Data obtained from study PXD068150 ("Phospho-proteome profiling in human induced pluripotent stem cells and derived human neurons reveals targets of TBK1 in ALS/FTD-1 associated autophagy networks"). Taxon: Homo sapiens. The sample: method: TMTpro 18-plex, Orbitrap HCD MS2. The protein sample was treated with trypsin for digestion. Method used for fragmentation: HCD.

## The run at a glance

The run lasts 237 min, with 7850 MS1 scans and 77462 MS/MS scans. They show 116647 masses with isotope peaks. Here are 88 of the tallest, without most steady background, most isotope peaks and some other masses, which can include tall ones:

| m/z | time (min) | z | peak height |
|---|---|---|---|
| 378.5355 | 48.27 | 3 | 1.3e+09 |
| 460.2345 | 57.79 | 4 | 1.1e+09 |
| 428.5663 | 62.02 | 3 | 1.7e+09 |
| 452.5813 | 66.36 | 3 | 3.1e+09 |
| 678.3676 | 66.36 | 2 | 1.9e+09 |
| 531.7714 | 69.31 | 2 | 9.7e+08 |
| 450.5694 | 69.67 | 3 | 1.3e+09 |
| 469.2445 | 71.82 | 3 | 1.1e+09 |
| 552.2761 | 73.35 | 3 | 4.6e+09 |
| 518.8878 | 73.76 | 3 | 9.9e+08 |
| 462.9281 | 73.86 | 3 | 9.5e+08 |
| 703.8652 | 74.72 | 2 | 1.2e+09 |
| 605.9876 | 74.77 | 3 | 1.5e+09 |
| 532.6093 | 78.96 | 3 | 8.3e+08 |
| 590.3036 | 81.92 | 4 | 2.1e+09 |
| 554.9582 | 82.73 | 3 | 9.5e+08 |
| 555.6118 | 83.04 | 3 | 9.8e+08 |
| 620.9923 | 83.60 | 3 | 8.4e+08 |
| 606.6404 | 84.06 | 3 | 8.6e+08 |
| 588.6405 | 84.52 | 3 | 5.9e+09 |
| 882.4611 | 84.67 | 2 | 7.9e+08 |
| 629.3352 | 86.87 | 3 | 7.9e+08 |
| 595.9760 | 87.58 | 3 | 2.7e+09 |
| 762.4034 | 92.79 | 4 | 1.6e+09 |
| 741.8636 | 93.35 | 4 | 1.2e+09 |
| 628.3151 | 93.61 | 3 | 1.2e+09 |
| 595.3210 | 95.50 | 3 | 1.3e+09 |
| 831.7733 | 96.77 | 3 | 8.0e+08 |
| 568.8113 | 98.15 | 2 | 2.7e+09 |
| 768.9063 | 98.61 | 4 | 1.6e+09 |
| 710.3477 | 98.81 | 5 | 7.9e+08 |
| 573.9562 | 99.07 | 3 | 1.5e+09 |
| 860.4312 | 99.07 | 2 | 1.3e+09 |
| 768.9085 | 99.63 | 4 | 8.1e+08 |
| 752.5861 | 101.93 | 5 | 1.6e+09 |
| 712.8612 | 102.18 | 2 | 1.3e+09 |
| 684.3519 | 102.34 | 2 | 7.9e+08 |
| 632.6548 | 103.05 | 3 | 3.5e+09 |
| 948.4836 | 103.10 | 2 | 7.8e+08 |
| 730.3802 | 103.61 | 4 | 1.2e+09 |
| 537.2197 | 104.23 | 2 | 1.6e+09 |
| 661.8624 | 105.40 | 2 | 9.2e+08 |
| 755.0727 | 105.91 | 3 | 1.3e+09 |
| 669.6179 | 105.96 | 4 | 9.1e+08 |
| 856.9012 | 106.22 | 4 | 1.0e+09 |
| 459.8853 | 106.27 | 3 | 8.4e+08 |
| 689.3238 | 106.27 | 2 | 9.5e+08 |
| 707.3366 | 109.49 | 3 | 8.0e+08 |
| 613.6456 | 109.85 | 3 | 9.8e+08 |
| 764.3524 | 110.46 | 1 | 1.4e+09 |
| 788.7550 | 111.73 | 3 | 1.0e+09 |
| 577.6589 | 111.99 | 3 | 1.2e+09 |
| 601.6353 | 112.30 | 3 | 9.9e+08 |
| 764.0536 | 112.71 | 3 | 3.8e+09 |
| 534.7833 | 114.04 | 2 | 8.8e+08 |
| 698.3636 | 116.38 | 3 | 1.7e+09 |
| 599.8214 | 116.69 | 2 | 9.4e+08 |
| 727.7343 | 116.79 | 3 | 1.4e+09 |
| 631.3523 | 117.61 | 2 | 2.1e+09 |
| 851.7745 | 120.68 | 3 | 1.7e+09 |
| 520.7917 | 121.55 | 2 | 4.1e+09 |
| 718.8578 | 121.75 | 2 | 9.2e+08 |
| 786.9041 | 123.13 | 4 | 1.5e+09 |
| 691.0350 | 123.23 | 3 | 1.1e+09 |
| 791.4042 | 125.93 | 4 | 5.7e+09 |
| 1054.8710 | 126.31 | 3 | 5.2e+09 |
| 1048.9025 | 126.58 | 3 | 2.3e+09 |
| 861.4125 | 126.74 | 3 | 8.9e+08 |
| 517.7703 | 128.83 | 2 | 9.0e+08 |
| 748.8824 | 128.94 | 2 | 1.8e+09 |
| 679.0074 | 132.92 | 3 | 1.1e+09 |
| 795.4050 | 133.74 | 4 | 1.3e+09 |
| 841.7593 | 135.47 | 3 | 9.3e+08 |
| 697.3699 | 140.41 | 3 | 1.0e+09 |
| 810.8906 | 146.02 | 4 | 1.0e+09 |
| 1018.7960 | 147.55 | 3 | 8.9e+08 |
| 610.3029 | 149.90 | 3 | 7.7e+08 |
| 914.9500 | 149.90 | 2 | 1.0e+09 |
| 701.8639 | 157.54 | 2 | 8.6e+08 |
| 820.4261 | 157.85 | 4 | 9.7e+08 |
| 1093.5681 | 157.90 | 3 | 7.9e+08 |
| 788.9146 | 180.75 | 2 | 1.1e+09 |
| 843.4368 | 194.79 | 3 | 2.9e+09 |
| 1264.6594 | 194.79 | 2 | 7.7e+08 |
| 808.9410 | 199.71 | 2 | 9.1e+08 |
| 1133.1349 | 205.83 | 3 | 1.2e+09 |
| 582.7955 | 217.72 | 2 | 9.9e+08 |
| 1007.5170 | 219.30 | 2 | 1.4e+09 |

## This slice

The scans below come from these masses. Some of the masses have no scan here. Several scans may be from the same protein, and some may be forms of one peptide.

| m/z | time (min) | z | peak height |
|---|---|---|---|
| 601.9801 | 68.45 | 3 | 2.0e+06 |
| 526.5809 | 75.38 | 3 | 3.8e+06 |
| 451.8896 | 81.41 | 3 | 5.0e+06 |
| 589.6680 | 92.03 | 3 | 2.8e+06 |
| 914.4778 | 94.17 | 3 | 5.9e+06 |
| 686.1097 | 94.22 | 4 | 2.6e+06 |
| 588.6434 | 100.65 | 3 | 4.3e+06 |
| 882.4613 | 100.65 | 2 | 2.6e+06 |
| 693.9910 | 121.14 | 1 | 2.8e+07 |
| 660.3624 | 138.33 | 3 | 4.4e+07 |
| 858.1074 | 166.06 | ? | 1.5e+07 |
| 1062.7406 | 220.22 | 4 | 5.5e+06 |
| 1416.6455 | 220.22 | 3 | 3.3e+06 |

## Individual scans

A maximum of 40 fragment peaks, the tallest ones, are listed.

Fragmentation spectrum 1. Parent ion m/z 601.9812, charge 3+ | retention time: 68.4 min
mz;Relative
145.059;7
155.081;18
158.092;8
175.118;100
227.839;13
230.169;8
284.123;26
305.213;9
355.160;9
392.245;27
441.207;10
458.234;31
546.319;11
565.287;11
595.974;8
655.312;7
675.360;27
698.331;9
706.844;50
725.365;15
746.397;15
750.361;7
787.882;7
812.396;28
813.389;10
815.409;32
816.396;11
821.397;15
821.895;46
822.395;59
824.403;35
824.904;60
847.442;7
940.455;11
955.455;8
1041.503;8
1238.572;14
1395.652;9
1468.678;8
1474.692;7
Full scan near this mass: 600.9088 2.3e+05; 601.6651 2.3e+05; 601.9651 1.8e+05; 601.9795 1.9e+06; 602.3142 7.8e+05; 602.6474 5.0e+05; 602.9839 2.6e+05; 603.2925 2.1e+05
Explained peaks: 175.118 -> y(1) +R | 458.234 -> y(4) +PAD | 565.287 -> y(11)^2 | 706.844 -> y(14)^2 +PGE | 392.245 -> b(1) +[+304.2071]-S | 546.319 -> b(3) +PG | 675.360 -> b(4) +E | 746.397 -> b(5) +A | 847.442 -> b(6) +T | 815.409 -> b(14)^2 | 158.092 -> y(1)-NH3 | 441.207 -> y(4)-NH3 | 725.365 -> y(7)-NH3 | 812.396 -> y(8)-NH3 | 940.455 -> y(9)-NH3 | 1041.503 -> y(10)-NH3 | 1395.652 -> y(14)-NH3 | 698.331 -> y(14)-NH3^2 | 595.974 -> precursor-H2O^3 | 145.059 -> int SG | 155.081 -> int PG | 284.123 -> int PGE | 355.160 -> int PGEA | 305.213 -> intact tag
Leading candidate: [+304.2071]-SPGEATQSGARPADR
Estimated confidence: almost certain
Protein: Myb-binding protein 1A (MYBBP1A, Q9BQG0)

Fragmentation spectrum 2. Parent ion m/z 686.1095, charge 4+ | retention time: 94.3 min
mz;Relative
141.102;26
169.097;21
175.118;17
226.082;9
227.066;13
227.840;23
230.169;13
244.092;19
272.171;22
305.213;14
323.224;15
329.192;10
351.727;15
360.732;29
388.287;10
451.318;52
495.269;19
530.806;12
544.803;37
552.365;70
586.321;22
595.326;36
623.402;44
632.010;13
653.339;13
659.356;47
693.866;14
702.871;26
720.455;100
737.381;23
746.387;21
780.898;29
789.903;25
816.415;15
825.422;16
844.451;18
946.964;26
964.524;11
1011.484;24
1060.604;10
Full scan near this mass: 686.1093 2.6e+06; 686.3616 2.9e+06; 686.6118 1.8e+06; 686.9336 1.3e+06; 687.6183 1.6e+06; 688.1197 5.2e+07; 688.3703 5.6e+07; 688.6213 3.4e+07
Explained peaks: 451.318 -> y(1) +K[+304.2071] | 552.365 -> y(2) +T | 623.402 -> y(3) +A | 720.455 -> y(4) +P | 360.732 -> y(4)^2 | 964.524 -> y(6) +DE | 495.269 -> b(6)^2 | 544.803 -> b(7)^2 +V | 595.326 -> b(8)^2 +T | 659.356 -> b(9)^2 +Q | 702.871 -> b(10)^2 +S | 746.387 -> b(11)^2 +S | 789.903 -> b(12)^2 +S | 825.422 -> b(13)^2 +A | 946.964 -> b(15)^2 +QD | 1011.484 -> b(16)^2 +E | 351.727 -> y(4)-H2O^2 | 586.321 -> b(8)-H2O^2 | 693.866 -> b(10)-H2O^2 | 737.381 -> b(11)-H2O^2 | 780.898 -> b(12)-H2O^2 | 816.415 -> b(13)-H2O^2 | 141.102 -> int PA-CO | 169.097 -> int PA | 244.092 -> int QD | 305.213 -> intact tag
Leading candidate: [+304.2071]-RNPETSVTQSSSAQDEPATK[+304.2071]
Estimated confidence: almost certain
Protein: Pre-mRNA-splicing factor CWC22 homolog (CWC22, Q9HCG8)

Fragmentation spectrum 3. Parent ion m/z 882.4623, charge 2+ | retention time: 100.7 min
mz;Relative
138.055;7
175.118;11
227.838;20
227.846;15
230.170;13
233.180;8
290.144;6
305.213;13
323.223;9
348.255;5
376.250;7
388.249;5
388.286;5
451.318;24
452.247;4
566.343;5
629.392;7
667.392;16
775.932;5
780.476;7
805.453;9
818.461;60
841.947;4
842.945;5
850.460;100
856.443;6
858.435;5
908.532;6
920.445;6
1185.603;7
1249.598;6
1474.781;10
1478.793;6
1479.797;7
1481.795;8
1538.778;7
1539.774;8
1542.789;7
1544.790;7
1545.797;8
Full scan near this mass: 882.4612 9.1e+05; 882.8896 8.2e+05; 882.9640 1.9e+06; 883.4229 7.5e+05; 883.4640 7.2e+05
Explained peaks: 451.318 -> y(1) +K[+304.2071] | 566.343 -> y(2) +D | 667.392 -> y(3) +T | 780.476 -> y(4) +I | 908.532 -> y(5) +Q | 452.247 -> b(1) +[+304.2071]-M[+15.9949] | 920.445 -> b(5)-CH4SO | 1249.598 -> b(8)-CH4SO | 850.460 -> precursor-CH4SO^2 | 305.213 -> intact tag
Leading candidate: [+304.2071]-M[+15.9949]M[+15.9949]QEQITDK[+304.2071]
Estimated confidence: highly likely
Protein: Pre-mRNA-splicing factor CWC22 homolog (CWC22, Q9HCG8)

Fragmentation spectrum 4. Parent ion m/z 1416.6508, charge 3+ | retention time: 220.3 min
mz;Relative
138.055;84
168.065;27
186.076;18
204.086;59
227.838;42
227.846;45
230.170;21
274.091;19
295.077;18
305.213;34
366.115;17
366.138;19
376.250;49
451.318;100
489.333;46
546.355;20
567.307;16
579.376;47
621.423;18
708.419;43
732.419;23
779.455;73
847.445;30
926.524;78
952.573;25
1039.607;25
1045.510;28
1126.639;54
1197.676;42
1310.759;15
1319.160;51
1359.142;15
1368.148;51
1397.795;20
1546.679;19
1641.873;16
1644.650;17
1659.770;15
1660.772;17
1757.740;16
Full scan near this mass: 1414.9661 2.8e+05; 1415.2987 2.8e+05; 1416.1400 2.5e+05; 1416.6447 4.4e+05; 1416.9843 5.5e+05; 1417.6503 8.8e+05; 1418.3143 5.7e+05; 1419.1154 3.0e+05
Explained peaks: 451.318 -> y(1) +K[+304.2071] | 579.376 -> y(2) +Q | 708.419 -> y(3) +E | 779.455 -> y(4) +A | 926.524 -> y(5) +F | 1039.607 -> y(6) +L | 1126.639 -> y(7) +S | 1197.676 -> y(8) +A | 1310.759 -> y(9) +L | 1397.795 -> y(10) +S | 376.250 -> b(1) +[+304.2071]-A | 489.333 -> b(2) +L | 546.355 -> b(3) +G | 732.419 -> b(5) +GE | 847.445 -> b(6) +D | 1644.650 -> b(12) | 1757.740 -> b(13) +L | 1045.510 -> b(8)-H3PO4 | 1546.679 -> b(12)-H3PO4 | 1659.770 -> b(13)-H3PO4 | 295.077 -> int M[+15.9949]M[+15.9949] | 366.115 -> int AM[+15.9949]M[+15.9949] | 305.213 -> intact tag | 1660.772 -> b(13)-H3PO4 isotope
Leading candidate: [+304.2071]-ALGGEDS[+79.9663]ENEEELGDEAM[+15.9949]M[+15.9949]ALDQSLASLFAEQK[+304.2071]
Estimated confidence: almost certain
Protein: Myb-binding protein 1A (MYBBP1A, Q9BQG0)

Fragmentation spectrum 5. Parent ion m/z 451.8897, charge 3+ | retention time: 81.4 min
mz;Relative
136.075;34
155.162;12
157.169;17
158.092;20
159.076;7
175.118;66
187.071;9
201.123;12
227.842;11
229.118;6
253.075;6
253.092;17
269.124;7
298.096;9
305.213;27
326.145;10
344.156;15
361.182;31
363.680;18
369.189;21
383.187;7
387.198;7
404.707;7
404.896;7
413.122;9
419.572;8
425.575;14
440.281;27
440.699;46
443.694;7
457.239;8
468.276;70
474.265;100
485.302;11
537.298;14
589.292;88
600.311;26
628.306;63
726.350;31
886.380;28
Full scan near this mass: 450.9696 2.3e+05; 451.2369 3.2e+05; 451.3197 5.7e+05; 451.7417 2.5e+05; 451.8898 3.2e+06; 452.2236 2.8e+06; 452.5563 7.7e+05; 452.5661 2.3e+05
Explained peaks: 175.118 -> y(1) +R | 361.182 -> y(3) +GE | 474.265 -> y(4) +L | 589.292 -> y(5) +D | 726.350 -> y(6) +H | 363.680 -> y(6)^2 | 886.380 -> y(7) +C[+57.0215] | 443.694 -> y(7)^2 | 468.276 -> b(1) +[+304.2071]-Y | 628.306 -> b(2) +C[+57.0215] | 383.187 -> b(3)^2 +H | 440.699 -> b(4)^2 +D | 158.092 -> y(1)-NH3 | 344.156 -> y(3)-NH3 | 457.239 -> y(4)-NH3 | 440.281 -> a(1) | 600.311 -> a(2) | 159.076 -> int GE-CO | 187.071 -> int GE | 201.123 -> int DL-CO | 229.118 -> int DL | 253.092 -> int HD | 298.096 -> int C[+57.0215]H | 413.122 -> int C[+57.0215]HD | 136.075 -> imm(Y) | 305.213 -> intact tag
Leading candidate: [+304.2071]-YC[+57.0215]HDLGER
Estimated confidence: almost certain
Protein: Myb-binding protein 1A (MYBBP1A, Q9BQG0)

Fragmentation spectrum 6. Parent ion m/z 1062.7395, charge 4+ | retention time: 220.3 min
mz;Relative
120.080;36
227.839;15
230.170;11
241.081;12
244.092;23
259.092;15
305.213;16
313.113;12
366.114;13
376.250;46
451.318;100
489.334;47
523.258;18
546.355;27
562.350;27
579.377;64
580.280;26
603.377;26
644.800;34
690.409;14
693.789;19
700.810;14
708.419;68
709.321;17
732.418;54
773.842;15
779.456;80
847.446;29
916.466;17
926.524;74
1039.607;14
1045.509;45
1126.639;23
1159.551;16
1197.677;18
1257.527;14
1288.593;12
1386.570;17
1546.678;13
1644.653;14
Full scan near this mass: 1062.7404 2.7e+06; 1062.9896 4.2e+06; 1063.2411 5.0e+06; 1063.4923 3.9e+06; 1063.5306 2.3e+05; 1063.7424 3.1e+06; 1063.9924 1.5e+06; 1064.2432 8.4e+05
The same neutral mass as scan 4, at another charge and at about the same time. The peaks in common include scan 4's y(1), y(2), y(3), y(4), y(5), y(6), y(7) and y(8).
Explained peaks: 451.318 -> y(1) +K[+304.2071] | 579.377 -> y(2) +Q | 708.419 -> y(3) +E | 779.456 -> y(4) +A | 926.524 -> y(5) +F | 1039.607 -> y(6) +L | 1126.639 -> y(7) +S | 1197.677 -> y(8) +A | 376.250 -> b(1) +[+304.2071]-A | 489.334 -> b(2) +L | 546.355 -> b(3) +G | 603.377 -> b(4) +G | 732.418 -> b(5) +E | 847.446 -> b(6) +D | 1257.527 -> b(9) +S[+79.9663]EN | 1386.570 -> b(10) +E | 1644.653 -> b(12) +EE | 562.350 -> y(2)-NH3 | 690.409 -> y(3)-H2O | 916.466 -> b(7)-H3PO4 | 1045.509 -> b(8)-H3PO4 | 1159.551 -> b(9)-H3PO4 | 1288.593 -> b(10)-H3PO4 | 1546.678 -> b(12)-H3PO4 | 241.081 -> int EE-H2O | 244.092 -> int EN | 259.092 -> int EE | 366.114 -> int AM[+15.9949]M[+15.9949] | 120.080 -> imm(F) | 305.213 -> intact tag
Leading candidate: [+304.2071]-ALGGEDS[+79.9663]ENEEELGDEAM[+15.9949]M[+15.9949]ALDQSLASLFAEQK[+304.2071]
Estimated confidence: almost certain
Protein: Myb-binding protein 1A (MYBBP1A, Q9BQG0)

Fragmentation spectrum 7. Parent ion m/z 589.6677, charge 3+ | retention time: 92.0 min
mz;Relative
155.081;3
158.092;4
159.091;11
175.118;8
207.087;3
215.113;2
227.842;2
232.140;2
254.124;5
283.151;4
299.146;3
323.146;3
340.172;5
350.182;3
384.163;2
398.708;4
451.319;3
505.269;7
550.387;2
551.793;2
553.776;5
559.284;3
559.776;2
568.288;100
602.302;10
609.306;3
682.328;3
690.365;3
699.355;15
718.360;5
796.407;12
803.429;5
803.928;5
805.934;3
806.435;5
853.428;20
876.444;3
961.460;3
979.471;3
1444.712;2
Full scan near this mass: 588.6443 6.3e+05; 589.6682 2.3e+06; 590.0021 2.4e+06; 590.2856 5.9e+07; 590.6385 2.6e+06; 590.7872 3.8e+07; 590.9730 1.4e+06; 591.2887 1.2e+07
Explained peaks: 451.319 -> y(1) +K[+304.2071] | 550.387 -> y(2) +V | 551.793 -> b(7)^2 | 609.306 -> b(8)^2 +D
Leading candidate: [+304.2071]-SQDRPVDDVK[+304.2071]
Estimated confidence: about even
Protein: Peptidyl-prolyl cis-trans isomerase-like 1 (PPIL1, Q9Y3C6), if the peptide is right

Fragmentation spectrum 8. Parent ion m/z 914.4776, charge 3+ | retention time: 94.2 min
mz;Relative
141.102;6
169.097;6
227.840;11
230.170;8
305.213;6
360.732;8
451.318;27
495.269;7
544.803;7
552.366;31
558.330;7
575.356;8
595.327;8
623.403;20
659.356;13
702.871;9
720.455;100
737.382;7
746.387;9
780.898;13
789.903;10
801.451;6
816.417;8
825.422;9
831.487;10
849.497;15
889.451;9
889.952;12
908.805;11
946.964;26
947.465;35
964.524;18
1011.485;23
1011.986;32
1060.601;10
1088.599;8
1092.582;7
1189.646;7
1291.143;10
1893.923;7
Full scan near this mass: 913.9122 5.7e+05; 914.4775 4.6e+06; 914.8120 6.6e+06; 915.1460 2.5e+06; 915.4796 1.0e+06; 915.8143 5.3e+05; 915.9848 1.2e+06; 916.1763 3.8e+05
The same neutral mass as scan 2, in a different charge state and at about the same time. Shared peaks include that scan's b(15)^2, b(16)^2, y(1), y(2), y(3), y(4), y(4)^2 and y(6).
Explained peaks: 451.318 -> y(1) +K[+304.2071] | 552.366 -> y(2) +T | 623.403 -> y(3) +A | 720.455 -> y(4) +P | 360.732 -> y(4)^2 | 849.497 -> y(5) +E | 964.524 -> y(6) +D | 1092.582 -> y(7) +Q | 575.356 -> b(2) +[+304.2071]-RN | 801.451 -> b(4) +PE | 495.269 -> b(6)^2 +TS | 1088.599 -> b(7) +V | 544.803 -> b(7)^2 | 1189.646 -> b(8) +T | 595.327 -> b(8)^2 | 659.356 -> b(9)^2 +Q | 702.871 -> b(10)^2 +S | 746.387 -> b(11)^2 +S | 789.903 -> b(12)^2 +S | 825.422 -> b(13)^2 +A | 889.451 -> b(14)^2 +Q | 946.964 -> b(15)^2 +D | 1011.485 -> b(16)^2 +E | 831.487 -> y(5)-H2O | 558.330 -> b(2)-NH3 | 737.382 -> b(11)-H2O^2 | 780.898 -> b(12)-H2O^2 | 816.417 -> b(13)-H2O^2 | 1060.601 -> a(7) | 908.805 -> precursor-NH3^3 | 141.102 -> int PA-CO | 169.097 -> int PA | 305.213 -> intact tag | 889.952 -> b(14)^2 isotope | 947.465 -> b(15)^2 isotope | 1011.986 -> b(16)^2 isotope
Leading candidate: [+304.2071]-RNPETSVTQSSSAQDEPATK[+304.2071]
Estimated confidence: almost certain
Protein: Pre-mRNA-splicing factor CWC22 homolog (CWC22, Q9HCG8)

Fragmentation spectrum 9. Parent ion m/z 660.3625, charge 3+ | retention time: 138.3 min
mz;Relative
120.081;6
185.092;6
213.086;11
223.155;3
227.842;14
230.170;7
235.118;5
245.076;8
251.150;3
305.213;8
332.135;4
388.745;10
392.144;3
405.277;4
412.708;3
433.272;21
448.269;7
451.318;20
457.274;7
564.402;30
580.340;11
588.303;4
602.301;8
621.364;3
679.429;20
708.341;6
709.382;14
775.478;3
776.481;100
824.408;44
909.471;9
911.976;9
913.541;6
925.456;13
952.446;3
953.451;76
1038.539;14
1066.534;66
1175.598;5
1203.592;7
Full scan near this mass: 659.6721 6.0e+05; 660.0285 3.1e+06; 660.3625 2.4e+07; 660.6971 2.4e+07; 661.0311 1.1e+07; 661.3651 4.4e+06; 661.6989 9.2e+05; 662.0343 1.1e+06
Explained peaks: 451.318 -> y(1) +K[+304.2071] | 564.402 -> y(2) +L | 679.429 -> y(3) +D | 776.481 -> y(4) +P | 388.745 -> y(4)^2 | 913.541 -> y(5) +H | 457.274 -> y(5)^2 | 433.272 -> b(1) +[+304.2071]-Q | 580.340 -> b(2) +F | 709.382 -> b(3) +E | 824.408 -> b(4) +D | 953.451 -> b(5) +E | 1066.534 -> b(6) +L | 1203.592 -> b(7) +H | 602.301 -> b(7)^2 | 708.341 -> b(9)^2 +PD | 448.269 -> y(5)-H2O^2 | 405.277 -> a(1) | 925.456 -> a(5) | 1038.539 -> a(6) | 1175.598 -> a(7) | 185.092 -> int PD-CO | 213.086 -> int PD | 223.155 -> int LH-CO | 235.118 -> int HP | 245.076 -> int ED | 251.150 -> int LH | 392.144 -> int FED | 120.081 -> imm(F) | 305.213 -> intact tag
Leading candidate: [+304.2071]-QFEDELHPDLK[+304.2071]
Estimated confidence: almost certain
Protein: Peptidyl-prolyl cis-trans isomerase-like 1 (PPIL1, Q9Y3C6)

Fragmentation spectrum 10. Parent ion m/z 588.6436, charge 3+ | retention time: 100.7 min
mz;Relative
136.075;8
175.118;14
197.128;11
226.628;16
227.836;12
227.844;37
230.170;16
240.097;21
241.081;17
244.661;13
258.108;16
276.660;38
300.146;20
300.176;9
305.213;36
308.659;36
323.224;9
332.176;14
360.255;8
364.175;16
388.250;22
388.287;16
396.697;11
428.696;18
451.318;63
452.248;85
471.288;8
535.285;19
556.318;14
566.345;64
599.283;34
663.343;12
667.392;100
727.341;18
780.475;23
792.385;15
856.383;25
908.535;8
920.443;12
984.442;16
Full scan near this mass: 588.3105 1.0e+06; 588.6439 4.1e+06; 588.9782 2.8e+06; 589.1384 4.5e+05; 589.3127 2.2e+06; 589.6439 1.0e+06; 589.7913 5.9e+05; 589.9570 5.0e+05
Same neutral mass as scan 3, at another charge and at about the same time. Recurring here: that scan's b(1), y(1), y(2), y(3), y(4) and y(5).
Explained peaks: 451.318 -> y(1) +K[+304.2071] | 566.345 -> y(2) +D | 667.392 -> y(3) +T | 780.475 -> y(4) +I | 908.535 -> y(5) +Q | 452.248 -> b(1) +[+304.2071]-M[+15.9949] | 599.283 -> b(2) +M[+15.9949] | 727.341 -> b(3) +Q | 856.383 -> b(4) +E | 984.442 -> b(5) +Q | 535.285 -> b(2)-CH4SO | 663.343 -> b(3)-CH4SO | 792.385 -> b(4)-CH4SO | 920.443 -> b(5)-CH4SO | 240.097 -> int QE-H2O | 258.108 -> int QE | 305.213 -> intact tag
Leading candidate: [+304.2071]-M[+15.9949]M[+15.9949]QEQITDK[+304.2071]
Estimated confidence: almost certain
Protein: Pre-mRNA-splicing factor CWC22 homolog (CWC22, Q9HCG8)

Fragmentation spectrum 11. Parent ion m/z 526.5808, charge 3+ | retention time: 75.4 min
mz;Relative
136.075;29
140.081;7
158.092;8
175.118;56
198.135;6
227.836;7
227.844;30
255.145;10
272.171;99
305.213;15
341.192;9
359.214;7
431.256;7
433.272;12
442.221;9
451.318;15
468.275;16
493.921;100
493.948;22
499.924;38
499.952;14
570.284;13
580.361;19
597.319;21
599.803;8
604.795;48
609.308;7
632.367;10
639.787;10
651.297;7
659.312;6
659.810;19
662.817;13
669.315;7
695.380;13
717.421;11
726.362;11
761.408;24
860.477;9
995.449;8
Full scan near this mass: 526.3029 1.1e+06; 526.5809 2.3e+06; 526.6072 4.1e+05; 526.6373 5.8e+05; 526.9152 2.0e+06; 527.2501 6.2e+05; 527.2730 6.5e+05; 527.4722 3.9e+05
Explained peaks: 175.118 -> y(1) +R | 272.171 -> y(2) +P | 468.275 -> b(1) +[+304.2071]-Y | 597.319 -> b(2) +E | 726.362 -> b(3) +E | 570.284 -> b(6)^2 +QER | 158.092 -> y(1)-NH3 | 255.145 -> y(2)-NH3 | 341.192 -> y(3)-H3PO4 | 442.221 -> y(7)-H3PO4^2 | 604.795 -> b(7)-H3PO4^2 | 493.921 -> precursor-H3PO4^3 | 136.075 -> imm(Y) | 305.213 -> intact tag
Leading candidate: [+304.2071]-YEEQERS[+79.9663]PR
Estimated confidence: almost certain
Protein: Pre-mRNA-splicing factor CWC22 homolog (CWC22, Q9HCG8)

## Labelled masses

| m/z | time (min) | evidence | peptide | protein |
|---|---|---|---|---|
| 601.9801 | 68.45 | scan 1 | [+304.2071]-SPGEATQSGARPADR | MYBBP1A |
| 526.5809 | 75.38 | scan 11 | [+304.2071]-YEEQERS[+79.9663]PR | CWC22 |
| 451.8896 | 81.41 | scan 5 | [+304.2071]-YC[+57.0215]HDLGER | MYBBP1A |
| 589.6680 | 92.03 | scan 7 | [+304.2071]-SQDRPVDDVK[+304.2071] (uncertain) | PPIL1, if the peptide is right |
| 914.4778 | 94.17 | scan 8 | [+304.2071]-RNPETSVTQSSSAQDEPATK[+304.2071] | CWC22 |
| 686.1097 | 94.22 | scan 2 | [+304.2071]-RNPETSVTQSSSAQDEPATK[+304.2071] | CWC22 |
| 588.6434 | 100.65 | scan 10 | [+304.2071]-M[+15.9949]M[+15.9949]QEQITDK[+304.2071] | CWC22 |
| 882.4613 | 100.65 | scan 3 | [+304.2071]-M[+15.9949]M[+15.9949]QEQITDK[+304.2071] | CWC22 |
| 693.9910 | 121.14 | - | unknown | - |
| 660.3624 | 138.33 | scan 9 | [+304.2071]-QFEDELHPDLK[+304.2071] | PPIL1 |
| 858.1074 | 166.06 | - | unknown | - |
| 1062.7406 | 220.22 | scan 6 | [+304.2071]-ALGGEDS[+79.9663]ENEEELGDEAM[+15.9949]M[+15.9949]ALDQSLASLFAEQK[+304.2071] | MYBBP1A |
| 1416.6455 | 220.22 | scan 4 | [+304.2071]-ALGGEDS[+79.9663]ENEEELGDEAM[+15.9949]M[+15.9949]ALDQSLASLFAEQK[+304.2071] | MYBBP1A |

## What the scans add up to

- Scans 1, 4, 5 and 6: 3 peptides of Myb-binding protein 1A (MYBBP1A, Q9BQG0). These scans cover residues 11-25, 769-801 and 889-896 of its 1328 residues.
- Scans 2, 3, 8, 10 and 11: 3 peptides of Pre-mRNA-splicing factor CWC22 homolog (CWC22, Q9HCG8). These scans cover residues 33-41, 97-116 and 141-149 of its 908 residues.